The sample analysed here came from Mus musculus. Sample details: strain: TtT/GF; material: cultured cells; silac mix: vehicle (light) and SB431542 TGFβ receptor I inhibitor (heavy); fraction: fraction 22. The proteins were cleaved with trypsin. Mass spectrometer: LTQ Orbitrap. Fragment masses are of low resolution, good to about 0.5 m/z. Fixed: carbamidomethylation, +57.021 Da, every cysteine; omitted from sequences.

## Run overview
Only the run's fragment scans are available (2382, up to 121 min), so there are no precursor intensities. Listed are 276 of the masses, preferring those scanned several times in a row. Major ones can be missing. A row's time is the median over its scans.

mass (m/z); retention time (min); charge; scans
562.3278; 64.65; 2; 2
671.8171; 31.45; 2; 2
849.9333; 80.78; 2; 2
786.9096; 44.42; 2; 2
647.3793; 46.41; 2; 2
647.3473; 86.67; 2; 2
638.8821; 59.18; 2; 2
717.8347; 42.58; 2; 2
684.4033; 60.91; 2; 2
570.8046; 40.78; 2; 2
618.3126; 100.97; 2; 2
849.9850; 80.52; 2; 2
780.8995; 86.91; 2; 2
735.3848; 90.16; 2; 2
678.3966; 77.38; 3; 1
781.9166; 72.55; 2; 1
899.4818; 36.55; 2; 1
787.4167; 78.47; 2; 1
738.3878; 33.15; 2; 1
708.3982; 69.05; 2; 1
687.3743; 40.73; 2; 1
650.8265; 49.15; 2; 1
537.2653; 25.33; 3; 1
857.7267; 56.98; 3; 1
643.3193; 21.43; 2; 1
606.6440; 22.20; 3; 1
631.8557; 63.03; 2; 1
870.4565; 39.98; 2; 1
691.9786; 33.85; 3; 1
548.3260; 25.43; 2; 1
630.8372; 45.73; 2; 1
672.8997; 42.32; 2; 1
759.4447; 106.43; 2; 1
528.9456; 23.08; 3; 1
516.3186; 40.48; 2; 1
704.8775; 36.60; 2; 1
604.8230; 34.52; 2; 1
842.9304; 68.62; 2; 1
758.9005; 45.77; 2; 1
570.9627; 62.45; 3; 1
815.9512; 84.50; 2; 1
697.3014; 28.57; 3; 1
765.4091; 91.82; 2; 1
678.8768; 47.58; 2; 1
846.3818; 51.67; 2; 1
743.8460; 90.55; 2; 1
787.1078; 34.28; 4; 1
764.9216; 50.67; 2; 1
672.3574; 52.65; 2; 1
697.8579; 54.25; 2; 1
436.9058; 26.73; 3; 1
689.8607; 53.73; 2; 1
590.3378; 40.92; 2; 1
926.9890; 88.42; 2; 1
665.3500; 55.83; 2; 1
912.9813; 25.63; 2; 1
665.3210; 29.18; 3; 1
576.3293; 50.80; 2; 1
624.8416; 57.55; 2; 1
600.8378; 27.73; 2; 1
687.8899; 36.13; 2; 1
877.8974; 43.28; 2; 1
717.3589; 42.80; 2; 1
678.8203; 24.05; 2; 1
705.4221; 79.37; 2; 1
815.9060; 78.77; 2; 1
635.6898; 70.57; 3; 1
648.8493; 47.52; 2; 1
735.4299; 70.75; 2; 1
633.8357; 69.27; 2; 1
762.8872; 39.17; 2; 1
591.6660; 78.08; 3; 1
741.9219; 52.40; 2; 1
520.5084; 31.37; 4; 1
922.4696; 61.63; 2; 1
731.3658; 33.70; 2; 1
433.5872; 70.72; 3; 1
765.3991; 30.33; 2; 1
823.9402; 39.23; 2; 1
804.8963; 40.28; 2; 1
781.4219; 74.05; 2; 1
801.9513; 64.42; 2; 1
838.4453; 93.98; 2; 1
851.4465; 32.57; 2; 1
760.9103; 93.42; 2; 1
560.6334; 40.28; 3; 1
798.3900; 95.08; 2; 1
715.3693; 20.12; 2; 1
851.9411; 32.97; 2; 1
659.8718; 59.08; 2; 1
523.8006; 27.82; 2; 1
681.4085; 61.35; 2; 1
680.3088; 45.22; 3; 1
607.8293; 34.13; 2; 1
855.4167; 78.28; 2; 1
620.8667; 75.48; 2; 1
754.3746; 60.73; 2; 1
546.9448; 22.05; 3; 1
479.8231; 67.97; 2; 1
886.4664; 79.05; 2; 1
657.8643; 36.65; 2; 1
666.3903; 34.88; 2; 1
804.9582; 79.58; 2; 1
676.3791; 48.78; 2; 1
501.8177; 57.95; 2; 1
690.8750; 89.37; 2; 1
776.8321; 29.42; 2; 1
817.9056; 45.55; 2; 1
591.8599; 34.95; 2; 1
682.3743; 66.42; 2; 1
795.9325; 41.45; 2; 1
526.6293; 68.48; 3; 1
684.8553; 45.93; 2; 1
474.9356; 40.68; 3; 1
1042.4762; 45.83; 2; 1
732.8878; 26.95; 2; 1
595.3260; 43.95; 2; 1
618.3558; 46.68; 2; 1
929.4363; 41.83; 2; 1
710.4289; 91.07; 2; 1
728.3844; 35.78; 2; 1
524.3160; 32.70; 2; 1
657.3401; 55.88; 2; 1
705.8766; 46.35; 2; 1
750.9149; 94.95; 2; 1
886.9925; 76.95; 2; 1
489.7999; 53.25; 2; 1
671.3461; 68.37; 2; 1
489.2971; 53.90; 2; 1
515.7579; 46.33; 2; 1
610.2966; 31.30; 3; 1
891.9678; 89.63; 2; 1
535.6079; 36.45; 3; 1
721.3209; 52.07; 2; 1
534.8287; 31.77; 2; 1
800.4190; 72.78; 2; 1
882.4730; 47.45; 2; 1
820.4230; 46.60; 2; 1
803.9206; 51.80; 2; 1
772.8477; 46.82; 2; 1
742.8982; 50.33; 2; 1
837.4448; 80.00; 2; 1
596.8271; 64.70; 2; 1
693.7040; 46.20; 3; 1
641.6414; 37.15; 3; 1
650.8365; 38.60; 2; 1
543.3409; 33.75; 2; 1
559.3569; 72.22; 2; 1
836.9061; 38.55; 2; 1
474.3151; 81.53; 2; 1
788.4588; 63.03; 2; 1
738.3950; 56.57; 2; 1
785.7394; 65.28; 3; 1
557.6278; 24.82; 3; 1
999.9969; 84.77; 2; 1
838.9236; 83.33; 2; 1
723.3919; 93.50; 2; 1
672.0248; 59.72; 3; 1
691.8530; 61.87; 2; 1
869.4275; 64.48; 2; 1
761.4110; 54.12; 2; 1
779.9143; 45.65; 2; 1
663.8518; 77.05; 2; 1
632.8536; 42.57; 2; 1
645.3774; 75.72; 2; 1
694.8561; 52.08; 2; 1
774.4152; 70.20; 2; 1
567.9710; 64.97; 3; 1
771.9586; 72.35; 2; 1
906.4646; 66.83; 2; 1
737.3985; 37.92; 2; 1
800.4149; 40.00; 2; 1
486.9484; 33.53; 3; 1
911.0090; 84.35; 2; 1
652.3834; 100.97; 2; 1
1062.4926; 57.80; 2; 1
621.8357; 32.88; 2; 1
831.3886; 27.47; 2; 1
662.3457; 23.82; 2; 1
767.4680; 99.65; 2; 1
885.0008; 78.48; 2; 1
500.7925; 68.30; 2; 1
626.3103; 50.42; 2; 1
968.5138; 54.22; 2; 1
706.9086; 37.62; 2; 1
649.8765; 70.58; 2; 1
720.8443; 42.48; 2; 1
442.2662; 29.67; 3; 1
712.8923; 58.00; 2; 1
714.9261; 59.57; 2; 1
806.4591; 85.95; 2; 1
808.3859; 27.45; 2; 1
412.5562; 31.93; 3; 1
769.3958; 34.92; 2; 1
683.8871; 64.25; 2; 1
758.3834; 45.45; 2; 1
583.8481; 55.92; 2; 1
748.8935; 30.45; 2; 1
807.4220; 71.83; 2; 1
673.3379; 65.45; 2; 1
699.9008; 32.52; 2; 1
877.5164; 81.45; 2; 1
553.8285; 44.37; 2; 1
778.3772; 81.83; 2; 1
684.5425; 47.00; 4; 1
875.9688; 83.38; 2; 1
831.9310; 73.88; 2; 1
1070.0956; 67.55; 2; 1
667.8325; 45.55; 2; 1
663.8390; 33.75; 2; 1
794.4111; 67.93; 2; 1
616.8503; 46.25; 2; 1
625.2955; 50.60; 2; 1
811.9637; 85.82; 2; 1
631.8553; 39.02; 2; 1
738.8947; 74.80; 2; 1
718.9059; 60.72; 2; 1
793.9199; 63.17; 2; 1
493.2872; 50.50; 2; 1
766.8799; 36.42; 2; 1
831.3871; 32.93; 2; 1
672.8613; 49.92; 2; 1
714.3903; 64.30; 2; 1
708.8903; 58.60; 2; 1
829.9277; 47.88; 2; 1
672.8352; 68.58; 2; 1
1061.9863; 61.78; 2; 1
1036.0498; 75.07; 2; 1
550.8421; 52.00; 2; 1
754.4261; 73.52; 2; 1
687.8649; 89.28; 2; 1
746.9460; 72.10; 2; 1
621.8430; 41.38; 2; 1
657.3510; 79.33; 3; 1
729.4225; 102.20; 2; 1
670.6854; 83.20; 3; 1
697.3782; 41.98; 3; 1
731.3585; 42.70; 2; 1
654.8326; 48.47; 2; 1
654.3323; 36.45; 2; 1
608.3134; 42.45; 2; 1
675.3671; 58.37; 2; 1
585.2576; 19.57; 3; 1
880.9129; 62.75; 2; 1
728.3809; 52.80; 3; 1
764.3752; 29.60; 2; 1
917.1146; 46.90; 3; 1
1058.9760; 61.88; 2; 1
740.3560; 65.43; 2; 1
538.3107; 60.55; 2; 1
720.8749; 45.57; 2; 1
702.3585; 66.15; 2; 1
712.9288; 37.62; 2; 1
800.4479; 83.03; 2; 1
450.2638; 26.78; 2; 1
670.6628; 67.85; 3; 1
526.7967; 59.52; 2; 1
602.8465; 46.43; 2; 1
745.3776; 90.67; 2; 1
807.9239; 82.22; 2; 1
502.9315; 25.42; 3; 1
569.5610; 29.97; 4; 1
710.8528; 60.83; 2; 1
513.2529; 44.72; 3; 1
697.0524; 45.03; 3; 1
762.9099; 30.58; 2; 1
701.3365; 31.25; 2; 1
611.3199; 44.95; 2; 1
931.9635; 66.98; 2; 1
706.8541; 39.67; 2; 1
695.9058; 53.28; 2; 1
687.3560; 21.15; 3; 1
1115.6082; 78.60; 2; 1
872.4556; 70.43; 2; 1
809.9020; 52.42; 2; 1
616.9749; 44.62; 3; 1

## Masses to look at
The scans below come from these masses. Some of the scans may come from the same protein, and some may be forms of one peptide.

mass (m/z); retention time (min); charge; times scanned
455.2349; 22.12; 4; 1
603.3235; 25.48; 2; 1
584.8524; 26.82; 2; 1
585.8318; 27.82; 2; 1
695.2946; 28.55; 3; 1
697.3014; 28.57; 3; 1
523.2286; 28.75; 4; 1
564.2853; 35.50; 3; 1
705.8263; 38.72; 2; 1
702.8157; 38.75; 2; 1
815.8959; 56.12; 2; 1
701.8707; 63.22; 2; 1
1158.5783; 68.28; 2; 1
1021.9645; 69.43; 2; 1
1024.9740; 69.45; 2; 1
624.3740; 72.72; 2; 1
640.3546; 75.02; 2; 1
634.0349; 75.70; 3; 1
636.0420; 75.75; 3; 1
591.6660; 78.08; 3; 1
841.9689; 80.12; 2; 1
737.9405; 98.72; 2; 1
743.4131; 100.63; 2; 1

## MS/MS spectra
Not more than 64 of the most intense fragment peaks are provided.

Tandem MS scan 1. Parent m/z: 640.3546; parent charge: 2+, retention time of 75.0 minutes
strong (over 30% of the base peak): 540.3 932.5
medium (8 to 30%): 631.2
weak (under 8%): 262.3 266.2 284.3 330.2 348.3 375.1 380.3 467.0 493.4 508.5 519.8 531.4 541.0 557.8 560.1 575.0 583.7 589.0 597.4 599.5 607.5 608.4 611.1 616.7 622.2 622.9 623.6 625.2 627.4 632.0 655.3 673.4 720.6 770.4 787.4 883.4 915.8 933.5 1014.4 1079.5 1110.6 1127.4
Peptide matches:
#1 ISM(+15.99)PDLNLNLK(+6.02) [0.99]
Source protein: AHNAK nucleoprotein (Ahnak, E9Q616)
Ions assigned:
266.2 y2
330.2 b3-18
348.3 b3
380.3 y3
493.4 y4
531.4 y9-18^2
540.3 y9^2
607.5 y5
631.2 precursor-18^2
673.4 b6
720.6 y6
787.4 b7
932.5 y8
933.5 y8 isotope

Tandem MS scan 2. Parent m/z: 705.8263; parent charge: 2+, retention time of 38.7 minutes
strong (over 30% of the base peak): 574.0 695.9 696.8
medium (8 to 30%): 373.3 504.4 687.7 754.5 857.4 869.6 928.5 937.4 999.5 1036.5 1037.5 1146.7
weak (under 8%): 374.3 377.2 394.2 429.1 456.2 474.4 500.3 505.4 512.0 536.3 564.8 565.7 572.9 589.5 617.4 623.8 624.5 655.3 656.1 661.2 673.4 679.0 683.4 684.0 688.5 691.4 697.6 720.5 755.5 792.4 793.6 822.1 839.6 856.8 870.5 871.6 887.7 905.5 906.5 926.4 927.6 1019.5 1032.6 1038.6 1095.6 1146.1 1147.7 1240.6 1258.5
Peptide matches:
#1 YTFAAHMDGTYK(+6.02) [0.99]
Source protein: Transmembrane emp24 domain-containing protein 2 (Tmed2, Q9R0Q3)
Ions assigned:
394.2 b3-18
474.4 y4
500.3 y9^2
536.3 b5-18
574.0 y10^2
589.5 y5
624.5 y11^2
673.4 b6-18
691.4 b6
696.8 precursor-18^2
720.5 y6
857.4 y7
928.5 y8
937.4 b8
999.5 y9
1095.6 b10
1146.7 y10
1147.7 y10 isotope
1240.6 b11-18
1258.5 b11

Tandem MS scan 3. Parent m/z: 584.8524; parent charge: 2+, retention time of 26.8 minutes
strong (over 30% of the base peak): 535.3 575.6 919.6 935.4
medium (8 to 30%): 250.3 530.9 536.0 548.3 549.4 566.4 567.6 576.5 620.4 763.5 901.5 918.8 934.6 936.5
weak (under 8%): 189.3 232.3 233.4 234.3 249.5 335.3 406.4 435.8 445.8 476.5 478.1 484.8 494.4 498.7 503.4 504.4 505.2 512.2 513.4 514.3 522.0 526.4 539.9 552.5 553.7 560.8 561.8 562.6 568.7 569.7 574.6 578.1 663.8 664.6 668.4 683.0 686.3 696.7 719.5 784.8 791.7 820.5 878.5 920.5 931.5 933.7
Peptide matches:
#1 VK(+6.02)GDVDVTVPK(+6.02) [0.99]
Source protein: AHNAK nucleoprotein (Ahnak, E9Q616)
Ions assigned:
232.3 y2-18
234.3 b2
250.3 y2
406.4 b4
535.3 y10^2
549.4 y5
575.6 precursor-18^2
620.4 b6
719.5 b7
763.5 y7
820.5 b8
878.5 y8
901.5 b9-18
919.6 b9
920.5 b9 isotope
935.4 y9
936.5 y9 isotope

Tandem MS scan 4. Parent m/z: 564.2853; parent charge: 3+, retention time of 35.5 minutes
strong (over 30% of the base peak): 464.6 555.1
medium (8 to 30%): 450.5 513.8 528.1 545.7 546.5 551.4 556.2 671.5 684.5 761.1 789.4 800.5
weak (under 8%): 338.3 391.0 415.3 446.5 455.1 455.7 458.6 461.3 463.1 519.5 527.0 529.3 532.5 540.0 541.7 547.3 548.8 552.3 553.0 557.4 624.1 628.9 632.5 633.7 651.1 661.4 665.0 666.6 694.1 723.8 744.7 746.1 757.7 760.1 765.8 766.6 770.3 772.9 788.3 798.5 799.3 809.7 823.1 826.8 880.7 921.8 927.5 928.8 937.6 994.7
Peptide matches:
#1 LGAQAHPFVVDCSQR(+6.02) [0.80]
Source protein: Estradiol 17-beta-dehydrogenase 11 (Hsd17b11, Q9EQ06), if the peptide is right
Ions assigned:
671.5 y5
761.1 y13^2
770.3 y6
789.4 y14^2

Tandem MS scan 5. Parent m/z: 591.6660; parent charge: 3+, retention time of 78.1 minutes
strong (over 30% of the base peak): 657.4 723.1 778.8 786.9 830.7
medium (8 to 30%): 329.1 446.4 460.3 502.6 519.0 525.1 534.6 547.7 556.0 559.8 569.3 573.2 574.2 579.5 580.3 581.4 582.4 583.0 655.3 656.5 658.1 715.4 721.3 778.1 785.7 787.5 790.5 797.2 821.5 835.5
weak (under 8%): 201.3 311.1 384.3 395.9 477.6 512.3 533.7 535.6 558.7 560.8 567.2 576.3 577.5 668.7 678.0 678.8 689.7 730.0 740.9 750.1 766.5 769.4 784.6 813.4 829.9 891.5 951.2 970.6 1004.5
Peptide matches:
#1 ISQMPVILTPLHFDR(+6.02) [0.99]
Source protein: GMP synthase [glutamine-hydrolyzing] (Gmps, Q3THK7)
Ions assigned:
201.3 b2
311.1 b3-18
329.1 b3
395.9 y6^2
446.4 y7^2
460.3 b4
502.6 y8^2
525.1 y13^3
559.8 y9^2
580.3 y4
656.5 b6
657.4 y11^2
723.1 y12^2
769.4 b7
778.1 y13-18^2
786.9 y13^2
790.5 y6
797.2 b14^2
821.5 y14-18^2
830.7 y14^2
891.5 y7
1004.5 y8

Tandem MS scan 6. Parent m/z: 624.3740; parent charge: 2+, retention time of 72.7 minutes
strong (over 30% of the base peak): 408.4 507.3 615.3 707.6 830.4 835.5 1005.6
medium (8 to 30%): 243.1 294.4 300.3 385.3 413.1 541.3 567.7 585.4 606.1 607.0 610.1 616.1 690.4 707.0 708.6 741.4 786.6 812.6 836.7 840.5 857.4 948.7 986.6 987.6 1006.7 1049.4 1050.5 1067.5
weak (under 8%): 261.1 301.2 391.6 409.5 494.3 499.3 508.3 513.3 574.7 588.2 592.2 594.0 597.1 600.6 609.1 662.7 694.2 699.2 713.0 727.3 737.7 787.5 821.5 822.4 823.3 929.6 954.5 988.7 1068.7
Peptide matches:
#1 LWLKRWAFK [0.95]
Source protein: Rho/Rac guanine nucleotide exchange factor 18 (Arhgef18, A0A5F8MPQ3)
Ions assigned:
294.4 y2
300.3 b2
385.3 a3
413.1 b3
541.3 b4
615.3 precursor-18^2
690.4 y5-17
707.6 y5
708.6 y5 isotope
835.5 y6
836.7 y6 isotope
948.7 y7
954.5 b7

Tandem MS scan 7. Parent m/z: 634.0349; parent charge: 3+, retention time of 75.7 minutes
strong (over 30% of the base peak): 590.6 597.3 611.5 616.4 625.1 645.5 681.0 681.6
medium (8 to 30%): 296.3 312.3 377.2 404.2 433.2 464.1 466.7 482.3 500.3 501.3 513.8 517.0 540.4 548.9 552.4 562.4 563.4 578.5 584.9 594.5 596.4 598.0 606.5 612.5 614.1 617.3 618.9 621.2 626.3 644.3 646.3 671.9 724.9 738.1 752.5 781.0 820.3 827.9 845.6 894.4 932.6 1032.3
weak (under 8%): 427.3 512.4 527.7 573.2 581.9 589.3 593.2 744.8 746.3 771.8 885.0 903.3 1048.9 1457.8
Peptide matches:
#1 LPESLAGSPALLHLGSLPK [0.99]
Source protein: Laminin subunit alpha-5 (Lama5, Q61001)
Ions assigned:
312.3 a3
501.3 y5
512.4 a5
540.4 b5
573.2 y11^2
590.6 y18-18^3
593.2 b6-18
596.4 y6-18 or y18^3
611.5 b6
612.5 b6 isotope
616.4 y12^2
644.3 b13^2
645.5 y13^2
671.9 y14-18^2
681.0 y14^2
781.0 y16^2
845.6 y17^2
885.0 y18-18^2
894.4 y18^2

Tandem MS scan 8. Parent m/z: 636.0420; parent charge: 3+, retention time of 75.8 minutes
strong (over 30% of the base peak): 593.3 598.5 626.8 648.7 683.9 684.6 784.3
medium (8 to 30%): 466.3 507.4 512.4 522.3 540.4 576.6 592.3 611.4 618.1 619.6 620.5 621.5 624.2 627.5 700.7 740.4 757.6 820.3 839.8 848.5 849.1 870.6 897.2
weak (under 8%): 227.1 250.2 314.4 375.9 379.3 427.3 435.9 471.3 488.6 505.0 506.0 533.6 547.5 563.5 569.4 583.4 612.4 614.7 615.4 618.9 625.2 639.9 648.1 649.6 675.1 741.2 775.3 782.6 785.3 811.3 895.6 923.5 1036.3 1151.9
Relative to scan 7, this peptide measures about 6.02 Da heavier. Shared peaks include that scan's b5 and b6. Shifted by that mass, divided by the ion's charge: that scan's y5 to 507.4, y11^2 to 576.6, y13^2 to 648.7, y14^2 to 683.9, y16^2 to 784.3.
Peptide matches:
#1 LPESLAGSPALLHLGSLPK(+6.02) [0.99]
Source protein: Laminin subunit alpha-5 (Lama5, Q61001)
Ions assigned:
250.2 y2
427.3 b4
435.9 y8^2
507.4 y5
512.4 a5
522.3 b5-18
540.4 b5
576.6 y11^2
593.3 b6-18
598.5 y18^3
611.4 b6
612.4 b6 isotope
648.7 y13^2
683.9 y14^2
700.7 b14^2
740.4 y15^2 or y7-17
757.6 y7
784.3 y16^2
820.3 b17-18^2
839.8 y17-18^2
848.5 y17^2
870.6 y8
897.2 y18^2
923.5 b10
1151.9 y11

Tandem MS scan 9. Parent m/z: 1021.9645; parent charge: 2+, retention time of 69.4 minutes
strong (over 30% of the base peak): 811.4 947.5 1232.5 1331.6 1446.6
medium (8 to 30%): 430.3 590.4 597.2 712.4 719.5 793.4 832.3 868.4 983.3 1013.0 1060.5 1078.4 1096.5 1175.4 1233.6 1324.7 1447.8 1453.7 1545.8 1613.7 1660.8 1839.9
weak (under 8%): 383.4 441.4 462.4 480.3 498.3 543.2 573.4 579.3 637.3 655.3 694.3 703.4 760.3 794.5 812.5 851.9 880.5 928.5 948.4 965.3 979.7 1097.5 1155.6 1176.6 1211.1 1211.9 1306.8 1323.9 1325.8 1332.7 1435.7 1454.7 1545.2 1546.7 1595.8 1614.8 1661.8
Peptide matches:
#1 GPEVDVDVGDIDIECPEGK [0.99]
Source protein: AHNAK nucleoprotein (Ahnak, E9Q616)
Ions assigned:
383.4 b4
430.3 y4
480.3 b5-18
498.3 b5
573.4 y5-17
579.3 b6-18
590.4 y5
597.2 b6
694.3 b7-18
712.4 b7
719.5 y6
793.4 b8-18
794.5 b8-18 isotope
811.4 b8
812.5 b8 isotope
832.3 y7
868.4 b9
880.5 y16^2
947.5 y8
948.4 y8 isotope
983.3 b10
1013.0 precursor-18^2
1060.5 y9
1078.4 b11-18
1096.5 b11
1097.5 b11 isotope
1175.4 y10
1232.5 y11
1233.6 y11 isotope
1306.8 b13-18
1324.7 b13
1325.8 b13 isotope
1331.6 y12
1332.7 y12 isotope
1435.7 b14-18
1446.6 y13
1447.8 y13 isotope
1453.7 b14
1454.7 b14 isotope
1545.8 y14
1546.7 y14 isotope
1595.8 b15-18
1613.7 b15
1614.8 b15 isotope
1660.8 y15
1661.8 y15 isotope
1839.9 b17

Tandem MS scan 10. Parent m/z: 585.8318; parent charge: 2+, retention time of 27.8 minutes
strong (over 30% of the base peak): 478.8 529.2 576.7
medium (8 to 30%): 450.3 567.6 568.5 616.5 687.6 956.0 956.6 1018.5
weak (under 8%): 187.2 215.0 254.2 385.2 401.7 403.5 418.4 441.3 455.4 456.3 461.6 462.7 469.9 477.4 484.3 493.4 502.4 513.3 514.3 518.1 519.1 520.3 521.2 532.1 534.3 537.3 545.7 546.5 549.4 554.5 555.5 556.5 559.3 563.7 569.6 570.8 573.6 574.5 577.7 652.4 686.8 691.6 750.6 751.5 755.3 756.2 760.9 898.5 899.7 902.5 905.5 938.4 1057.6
Peptide matches:
#1 ITGPDANVHLK(+6.02) [0.99]
Source protein: AHNAK nucleoprotein (Ahnak, E9Q616)
Ions assigned:
254.2 b3-18
403.5 y3
450.3 y8^2
478.8 y9^2
484.3 b5
502.4 y4
529.2 y10^2
537.3 b6-18
576.7 precursor-18^2
616.5 y5
652.4 b7-17
687.6 y6
899.7 y8
905.5 b9
956.6 y9
1018.5 b10

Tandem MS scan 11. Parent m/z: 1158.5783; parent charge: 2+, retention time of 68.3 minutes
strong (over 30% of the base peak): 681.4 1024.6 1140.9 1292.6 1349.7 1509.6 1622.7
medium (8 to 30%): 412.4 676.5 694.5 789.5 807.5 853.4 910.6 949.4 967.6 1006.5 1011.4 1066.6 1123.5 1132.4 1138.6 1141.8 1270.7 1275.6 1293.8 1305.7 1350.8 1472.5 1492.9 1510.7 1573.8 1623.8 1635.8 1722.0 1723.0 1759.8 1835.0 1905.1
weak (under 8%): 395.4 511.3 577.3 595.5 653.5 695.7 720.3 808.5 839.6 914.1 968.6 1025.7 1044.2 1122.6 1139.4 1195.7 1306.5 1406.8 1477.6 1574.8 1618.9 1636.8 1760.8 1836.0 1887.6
Peptide matches:
#1 SPPTVLVICGPGNNGGDGLVCAR(+6.02) [0.99]
Source protein: NAD(P)H-hydrate epimerase (Naxe, Q8K4Z3)
Ions assigned:
395.4 y3-17
412.4 y3
511.3 y4
577.3 b6-18
595.5 b6
676.5 b7-18
681.4 y6
694.5 b7
789.5 b8-18
807.5 b8
808.5 b8 isotope
853.4 y8
910.6 y9
949.4 b9-18
967.6 b9
968.6 b9 isotope
1006.5 b10-18 or y10-18
1024.6 y10 or b10
1066.6 y21^2
1138.6 y11
1139.4 y11 isotope
1195.7 y12
1275.6 b13-17 or y13-17
1292.6 y13
1293.8 y13 isotope
1349.7 y14
1350.8 y14 isotope
1406.8 b14
1492.9 a16 or y15-17
1509.6 y15
1510.7 y15 isotope
1618.9 b17-17
1622.7 y16
1623.8 y16 isotope
1635.8 b17
1636.8 b17 isotope
1722.0 y17
1723.0 y17 isotope
1835.0 y18
1836.0 y18 isotope
1905.1 b20

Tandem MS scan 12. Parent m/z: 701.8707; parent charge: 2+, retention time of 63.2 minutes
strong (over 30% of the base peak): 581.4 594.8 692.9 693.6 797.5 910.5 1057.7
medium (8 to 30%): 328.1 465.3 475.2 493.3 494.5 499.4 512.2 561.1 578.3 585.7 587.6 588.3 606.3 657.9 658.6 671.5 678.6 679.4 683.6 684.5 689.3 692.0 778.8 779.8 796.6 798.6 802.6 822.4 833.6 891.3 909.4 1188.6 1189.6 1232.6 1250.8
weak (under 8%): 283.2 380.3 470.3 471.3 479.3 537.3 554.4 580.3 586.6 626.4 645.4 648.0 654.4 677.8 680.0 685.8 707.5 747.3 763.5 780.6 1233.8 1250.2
Peptide matches:
#1 LTMFLTDSNNIK(+6.02) [0.99]
Source protein: Lysine--tRNA ligase (Kars1, Q99MN1)
Ions assigned:
328.1 b3-18
380.3 y3
465.3 a4
475.2 b4-18
493.3 b4
578.3 a5
581.4 y5
588.3 b5-18
594.8 y10^2
606.3 b5
645.4 y11^2
679.4 y6-17 or a6
692.9 precursor-18^2
707.5 b6
797.5 y7
798.6 y7 isotope
822.4 b7
909.4 b8
910.5 y8
1057.7 y9
1188.6 y10
1189.6 y10 isotope
1232.6 b11-18
1250.8 b11

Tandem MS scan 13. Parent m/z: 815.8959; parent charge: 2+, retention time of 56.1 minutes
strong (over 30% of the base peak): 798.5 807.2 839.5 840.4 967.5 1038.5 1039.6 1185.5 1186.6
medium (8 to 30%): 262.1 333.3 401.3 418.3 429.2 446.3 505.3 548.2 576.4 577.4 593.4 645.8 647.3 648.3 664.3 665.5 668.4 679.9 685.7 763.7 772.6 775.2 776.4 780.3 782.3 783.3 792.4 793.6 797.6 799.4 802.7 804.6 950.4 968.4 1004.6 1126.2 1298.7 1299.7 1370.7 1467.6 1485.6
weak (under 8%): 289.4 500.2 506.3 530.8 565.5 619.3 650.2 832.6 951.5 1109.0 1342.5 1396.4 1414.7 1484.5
Peptide matches:
#1 FNALFAQGNYSEAAK [0.99]
Source protein: Clathrin heavy chain 1 (Cltc, Q68FD5)
Ions assigned:
262.1 b2
289.4 y3
333.3 b3
418.3 y4
429.2 b4-17
446.3 b4
505.3 y5
506.3 y5 isotope
565.5 a5
576.4 b5-17
577.4 b5-17 isotope
593.4 b5 or y11^2
647.3 b6-17
648.3 b6-17 isotope
664.3 b6
665.5 b6 isotope
668.4 y6
782.3 y7
783.3 y7 isotope
792.4 b7
807.2 precursor-18^2
832.6 b8-17
839.5 y8
840.4 y8 isotope
967.5 y9
968.4 y9 isotope
1038.5 y10
1039.6 y10 isotope
1185.5 y11
1186.6 y11 isotope
1298.7 y12
1342.5 b12
1467.6 b14-17

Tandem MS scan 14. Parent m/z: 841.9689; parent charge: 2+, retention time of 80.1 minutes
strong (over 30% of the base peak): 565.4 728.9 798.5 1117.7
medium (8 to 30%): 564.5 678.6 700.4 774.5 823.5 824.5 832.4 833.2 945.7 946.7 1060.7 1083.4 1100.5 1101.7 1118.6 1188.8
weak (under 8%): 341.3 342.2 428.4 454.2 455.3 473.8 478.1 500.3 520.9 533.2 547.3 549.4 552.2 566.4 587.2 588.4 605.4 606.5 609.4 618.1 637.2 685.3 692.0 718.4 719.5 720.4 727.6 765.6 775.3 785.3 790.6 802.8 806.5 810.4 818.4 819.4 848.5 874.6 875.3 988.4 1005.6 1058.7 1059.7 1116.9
Peptide matches:
#1 LLGPNAGPDGLIPWTR(+6.02) [0.99]
Source protein: Signal transducer and activator of transcription 1 (Stat1, P42225)
Ions assigned:
547.3 y4-18
549.4 b6-17
565.4 y4
605.4 b7-18
606.5 b7-17
678.6 y5
700.4 y13^2
728.9 y14^2
774.5 y6-17
775.3 y6-17 isotope
818.4 b9-17
833.2 precursor-18^2
848.5 y7
874.6 b10-18
945.7 y8-18
946.7 y8-18 isotope
1005.6 b11
1060.7 y9
1101.7 b12-17
1117.7 y10
1118.6 y10 isotope
1188.8 y11

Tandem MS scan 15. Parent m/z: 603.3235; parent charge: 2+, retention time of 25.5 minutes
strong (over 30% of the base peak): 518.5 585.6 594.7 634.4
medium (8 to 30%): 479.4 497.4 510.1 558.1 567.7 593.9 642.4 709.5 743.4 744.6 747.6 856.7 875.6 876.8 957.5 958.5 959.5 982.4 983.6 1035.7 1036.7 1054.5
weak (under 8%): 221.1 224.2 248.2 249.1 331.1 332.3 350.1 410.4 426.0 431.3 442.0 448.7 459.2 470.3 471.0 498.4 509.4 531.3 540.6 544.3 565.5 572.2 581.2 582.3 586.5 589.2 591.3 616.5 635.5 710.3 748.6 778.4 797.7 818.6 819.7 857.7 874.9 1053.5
Peptide matches:
#1 GESGGAVFLGRR [0.95]
Source protein: Complement C2 (C2, P21180)
Ions assigned:
431.3 a6
459.2 b6
558.1 b7
594.7 precursor-18^2
747.6 y6
748.6 y6 isotope
875.6 y8 or b10

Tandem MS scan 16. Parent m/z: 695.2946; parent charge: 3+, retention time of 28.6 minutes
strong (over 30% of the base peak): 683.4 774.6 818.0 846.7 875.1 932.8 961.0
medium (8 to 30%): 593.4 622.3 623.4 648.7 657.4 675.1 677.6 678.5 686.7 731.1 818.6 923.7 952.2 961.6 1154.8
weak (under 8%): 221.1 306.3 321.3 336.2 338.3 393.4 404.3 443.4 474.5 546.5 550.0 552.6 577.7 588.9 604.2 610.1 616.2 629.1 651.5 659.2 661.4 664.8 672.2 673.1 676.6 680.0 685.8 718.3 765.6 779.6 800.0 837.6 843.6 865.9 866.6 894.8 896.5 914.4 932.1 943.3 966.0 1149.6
Peptide matches:
#1 YGDGGSSFQSTTGHCVHMR [0.99]
Source protein: Heterogeneous nuclear ribonucleoprotein H2 (Hnrnph2, P70333)
Ions assigned:
221.1 b2
306.3 y2
336.2 b3
443.4 y3
550.0 y9^2
593.4 y10^2
622.3 y17^3
623.4 b13^2
648.7 y11-18^2 or y11-17^2
657.4 y11^2
731.1 y12^2
774.6 y13^2
818.0 y14^2
846.7 y15^2
875.1 y16^2
896.5 y7
923.7 y17-18^2
932.8 y17^2
952.2 y18-18^2 or y18-17^2
961.0 y18^2

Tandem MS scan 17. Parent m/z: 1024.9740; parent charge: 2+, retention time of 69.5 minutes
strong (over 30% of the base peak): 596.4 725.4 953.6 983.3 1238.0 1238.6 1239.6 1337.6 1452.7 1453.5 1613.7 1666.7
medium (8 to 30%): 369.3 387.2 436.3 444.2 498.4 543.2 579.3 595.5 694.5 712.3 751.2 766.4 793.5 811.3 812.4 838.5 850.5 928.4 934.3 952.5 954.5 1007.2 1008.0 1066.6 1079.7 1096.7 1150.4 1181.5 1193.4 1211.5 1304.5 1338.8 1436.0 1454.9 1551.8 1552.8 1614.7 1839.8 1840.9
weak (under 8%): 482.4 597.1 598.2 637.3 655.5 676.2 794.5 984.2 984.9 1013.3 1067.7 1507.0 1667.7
Relative to scan 9, this peptide measures about 6.02 Da heavier. Recurring here: that scan's b5, b6, b7, b8, b10, b11, b15 and b17. Shifted by that mass: that scan's y4 to 436.3, y5 to 596.4, y6 to 725.4, y7 to 838.5, y8 to 953.6.
Peptide matches:
#1 GPEVDVDVGDIDIECPEGK(+6.02) [0.99]
Source protein: AHNAK nucleoprotein (Ahnak, E9Q616)
Ions assigned:
436.3 y4
498.4 b5
579.3 b6-18 or y5-17
596.4 y5
597.1 b6
712.3 b7
725.4 y6
793.5 b8-18
794.5 b8-18 isotope
811.3 b8
812.4 b8 isotope
838.5 y7
850.5 b9-18
953.6 y8
954.5 y8 isotope
983.3 b10
984.2 b10 isotope
1066.6 y9
1067.7 y9 isotope
1096.7 b11
1181.5 y10
1193.4 b12-18
1211.5 b12
1238.6 y11
1239.6 y11 isotope
1337.6 y12
1338.8 y12 isotope
1452.7 y13
1453.5 y13 isotope
1551.8 y14
1552.8 y14 isotope
1613.7 b15
1614.7 b15 isotope
1666.7 y15
1667.7 y15 isotope
1839.8 b17
1840.9 b17 isotope

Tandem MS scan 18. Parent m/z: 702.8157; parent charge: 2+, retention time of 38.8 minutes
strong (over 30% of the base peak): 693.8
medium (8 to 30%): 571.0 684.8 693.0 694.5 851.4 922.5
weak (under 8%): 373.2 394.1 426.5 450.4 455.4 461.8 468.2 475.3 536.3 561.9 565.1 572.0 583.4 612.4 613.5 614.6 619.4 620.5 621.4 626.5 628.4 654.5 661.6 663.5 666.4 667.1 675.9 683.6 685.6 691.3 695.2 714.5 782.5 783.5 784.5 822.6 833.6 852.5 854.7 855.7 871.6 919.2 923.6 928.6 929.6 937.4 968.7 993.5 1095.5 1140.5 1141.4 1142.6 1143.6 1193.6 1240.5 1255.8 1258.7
Against scan 2, the neutral mass is about 6.02 Da lighter. Recurring here: that scan's b6 and b8. Moved by the same mass: scan 2's y4 to 468.2, y5 to 583.4, y6 to 714.5, y7 to 851.4, y8 to 922.5.
Peptide matches:
#1 YTFAAHMDGTYK [0.99]
Source protein: Transmembrane emp24 domain-containing protein 2 (Tmed2, Q9R0Q3)
Ions assigned:
468.2 y4
571.0 y10^2
583.4 y5
621.4 y11^2
691.3 b6
693.8 precursor-18^2
714.5 y6
822.6 b7
851.4 y7
852.5 y7 isotope
922.5 y8
923.6 y8 isotope
937.4 b8
993.5 y9
1140.5 y10
1141.4 y10 isotope

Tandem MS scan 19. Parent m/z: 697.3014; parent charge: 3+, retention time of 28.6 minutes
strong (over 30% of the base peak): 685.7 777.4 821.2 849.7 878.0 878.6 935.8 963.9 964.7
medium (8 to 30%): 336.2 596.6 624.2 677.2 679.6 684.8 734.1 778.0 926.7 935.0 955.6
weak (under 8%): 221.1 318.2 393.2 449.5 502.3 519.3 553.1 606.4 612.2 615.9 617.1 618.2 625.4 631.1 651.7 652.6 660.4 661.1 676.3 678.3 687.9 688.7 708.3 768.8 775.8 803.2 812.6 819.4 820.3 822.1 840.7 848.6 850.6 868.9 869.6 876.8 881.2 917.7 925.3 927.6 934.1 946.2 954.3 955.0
Relative to scan 16, this peptide measures about 6.02 Da heavier. The peaks in common include that scan's b2 and b3. Moved by the same mass, divided by the ion's charge: that scan's y10^2 to 596.6, y11^2 to 660.4, y12^2 to 734.1, y13^2 to 777.4, y15^2 to 849.7.
Peptide matches:
#1 YGDGGSSFQSTTGHCVHMR(+6.02) [0.99]
Source protein: Heterogeneous nuclear ribonucleoprotein H2 (Hnrnph2, P70333)
Ions assigned:
221.1 b2
336.2 b3
393.2 b4
596.6 y10^2
624.2 b7
660.4 y11^2
708.3 y5
734.1 y12^2
777.4 y13^2
821.2 y14^2 or b16^2
849.7 y15^2
878.0 y16^2
926.7 y17-18^2
935.8 y17^2
955.6 b18^2
963.9 y18^2

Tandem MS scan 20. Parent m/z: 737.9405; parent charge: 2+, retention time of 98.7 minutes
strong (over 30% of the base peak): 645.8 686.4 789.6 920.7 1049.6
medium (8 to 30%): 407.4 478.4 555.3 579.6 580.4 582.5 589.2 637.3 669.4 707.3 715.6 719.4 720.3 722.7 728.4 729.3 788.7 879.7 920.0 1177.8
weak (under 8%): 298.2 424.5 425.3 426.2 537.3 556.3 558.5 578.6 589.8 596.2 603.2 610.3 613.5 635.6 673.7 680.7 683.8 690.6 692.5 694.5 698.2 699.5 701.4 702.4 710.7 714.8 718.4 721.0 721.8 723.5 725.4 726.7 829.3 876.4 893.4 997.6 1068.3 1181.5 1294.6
Peptide matches:
#1 KIALEGANVIYKR [0.90]
Source protein: TATA box-binding protein-like 1 (Tbpl1, P62340)
Ions assigned:
555.3 b5
556.3 b5 isotope
579.6 y4
879.7 b9-17
920.7 y8
1049.6 y9

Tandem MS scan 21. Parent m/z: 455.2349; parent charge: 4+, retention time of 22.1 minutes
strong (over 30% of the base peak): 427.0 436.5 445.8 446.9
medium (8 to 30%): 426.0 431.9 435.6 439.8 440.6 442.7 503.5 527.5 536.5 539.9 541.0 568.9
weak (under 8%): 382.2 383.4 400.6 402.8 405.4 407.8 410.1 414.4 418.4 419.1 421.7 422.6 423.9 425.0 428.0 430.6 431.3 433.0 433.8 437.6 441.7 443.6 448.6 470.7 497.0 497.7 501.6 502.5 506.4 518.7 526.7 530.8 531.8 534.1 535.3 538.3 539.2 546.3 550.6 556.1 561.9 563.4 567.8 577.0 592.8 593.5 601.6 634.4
Peptide matches: unassigned

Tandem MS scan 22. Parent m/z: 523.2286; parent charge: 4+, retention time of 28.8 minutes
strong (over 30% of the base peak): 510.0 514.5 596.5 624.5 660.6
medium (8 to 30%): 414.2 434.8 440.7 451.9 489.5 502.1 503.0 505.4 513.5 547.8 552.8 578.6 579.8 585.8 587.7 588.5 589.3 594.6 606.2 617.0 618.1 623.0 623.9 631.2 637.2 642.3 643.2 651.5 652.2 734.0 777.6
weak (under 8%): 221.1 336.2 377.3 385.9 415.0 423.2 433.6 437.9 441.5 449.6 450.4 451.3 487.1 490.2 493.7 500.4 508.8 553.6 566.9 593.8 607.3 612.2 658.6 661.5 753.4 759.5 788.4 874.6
The same neutral mass as scan 19, in a different charge state and at about the same time. Shared peaks include scan 19's b2, b3, y10^2, y11^2, y12^2 and y13^2.
Peptide matches:
#1 YGDGGSSFQSTTGHCVHMR(+6.02) [0.99]
Source protein: Heterogeneous nuclear ribonucleoprotein H2 (Hnrnph2, P70333)
Ions assigned:
221.1 b2
336.2 b3
423.2 y6^2
440.7 y11^3
451.9 y7^2
547.8 y14^3
552.8 y9^2
585.8 y16^3 or b12-18^2
594.6 b12^2
596.5 y10^2
606.2 b7-18
607.3 b7-18 isotope
643.2 y18^3
660.6 y11^2
734.0 y12^2
753.4 b8-18
777.6 y13^2

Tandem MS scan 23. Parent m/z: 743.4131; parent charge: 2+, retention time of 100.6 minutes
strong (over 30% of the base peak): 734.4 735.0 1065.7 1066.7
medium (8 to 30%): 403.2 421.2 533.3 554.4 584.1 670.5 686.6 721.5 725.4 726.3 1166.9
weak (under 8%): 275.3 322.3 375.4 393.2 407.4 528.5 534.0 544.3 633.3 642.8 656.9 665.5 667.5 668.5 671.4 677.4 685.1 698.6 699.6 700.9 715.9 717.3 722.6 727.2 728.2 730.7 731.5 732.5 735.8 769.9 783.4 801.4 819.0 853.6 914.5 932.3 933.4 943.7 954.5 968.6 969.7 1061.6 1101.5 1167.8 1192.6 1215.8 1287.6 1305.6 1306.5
Peptide matches:
#1 VGYTPDWIFLLR(+6.02) [0.99]
Source protein: Clathrin heavy chain 1 (Cltc, Q68FD5)
Ions assigned:
393.2 a4
403.2 b4-18
407.4 y3
421.2 b4
533.3 y8^2
554.4 y4
584.1 y9^2
633.3 b6
665.5 y10^2
667.5 y5
668.5 y5 isotope
734.4 precursor-18^2
801.4 b7-18
853.6 y6
914.5 b8-18
968.6 y7
969.7 y7 isotope
1061.6 b9-18
1065.7 y8
1066.7 y8 isotope
1166.9 y9
1167.8 y9 isotope
1192.6 b10
1305.6 b11
1306.5 b11 isotope

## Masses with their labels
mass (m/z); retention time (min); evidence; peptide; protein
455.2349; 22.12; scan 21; unknown; -
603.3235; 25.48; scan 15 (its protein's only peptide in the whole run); GESGGAVFLGRR; C2 (rests on one peptide)
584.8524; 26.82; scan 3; VK(+6.02)GDVDVTVPK(+6.02); Ahnak
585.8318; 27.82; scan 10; ITGPDANVHLK(+6.02); Ahnak
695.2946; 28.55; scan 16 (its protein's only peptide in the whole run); YGDGGSSFQSTTGHCVHMR; Hnrnph2 (rests on one peptide)
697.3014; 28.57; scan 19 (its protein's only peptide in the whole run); YGDGGSSFQSTTGHCVHMR(+6.02); Hnrnph2 (rests on one peptide)
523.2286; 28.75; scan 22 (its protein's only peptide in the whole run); YGDGGSSFQSTTGHCVHMR(+6.02); Hnrnph2 (rests on one peptide)
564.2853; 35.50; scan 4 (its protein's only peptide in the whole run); LGAQAHPFVVDCSQR(+6.02) (uncertain); Hsd17b11, if the peptide is right (rests on one peptide)
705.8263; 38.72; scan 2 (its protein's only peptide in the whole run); YTFAAHMDGTYK(+6.02); Tmed2 (rests on one peptide)
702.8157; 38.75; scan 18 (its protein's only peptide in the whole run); YTFAAHMDGTYK; Tmed2 (rests on one peptide)
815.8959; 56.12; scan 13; FNALFAQGNYSEAAK; Cltc
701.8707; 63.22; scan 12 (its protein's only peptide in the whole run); LTMFLTDSNNIK(+6.02); Kars1 (rests on one peptide)
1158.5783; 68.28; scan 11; SPPTVLVICGPGNNGGDGLVCAR(+6.02); Naxe
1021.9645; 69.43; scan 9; GPEVDVDVGDIDIECPEGK; Ahnak
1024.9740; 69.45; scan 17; GPEVDVDVGDIDIECPEGK(+6.02); Ahnak
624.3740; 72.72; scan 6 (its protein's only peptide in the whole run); LWLKRWAFK; Arhgef18 (rests on one peptide)
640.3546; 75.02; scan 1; ISM(+15.99)PDLNLNLK(+6.02); Ahnak
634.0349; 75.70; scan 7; LPESLAGSPALLHLGSLPK; Lama5
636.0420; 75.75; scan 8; LPESLAGSPALLHLGSLPK(+6.02); Lama5
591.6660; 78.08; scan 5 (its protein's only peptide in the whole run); ISQMPVILTPLHFDR(+6.02); Gmps (rests on one peptide)
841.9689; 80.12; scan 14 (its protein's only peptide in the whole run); LLGPNAGPDGLIPWTR(+6.02); Stat1 (rests on one peptide)
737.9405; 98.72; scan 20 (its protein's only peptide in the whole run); KIALEGANVIYKR; Tbpl1 (rests on one peptide)
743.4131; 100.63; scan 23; VGYTPDWIFLLR(+6.02); Cltc

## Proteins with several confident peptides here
- Scans 1, 3, 9, 10 and 17: 4 peptides of AHNAK nucleoprotein (Ahnak, E9Q616). These scans cover residues 1729-1747, 2115-2125, 2947-2957 and 4694-4704 of its 5656 residues.
- Scans 13 and 23: 2 peptides of Clathrin heavy chain 1 (Cltc, Q68FD5). These scans cover residues 368-382 and 508-519 of its 1675 residues.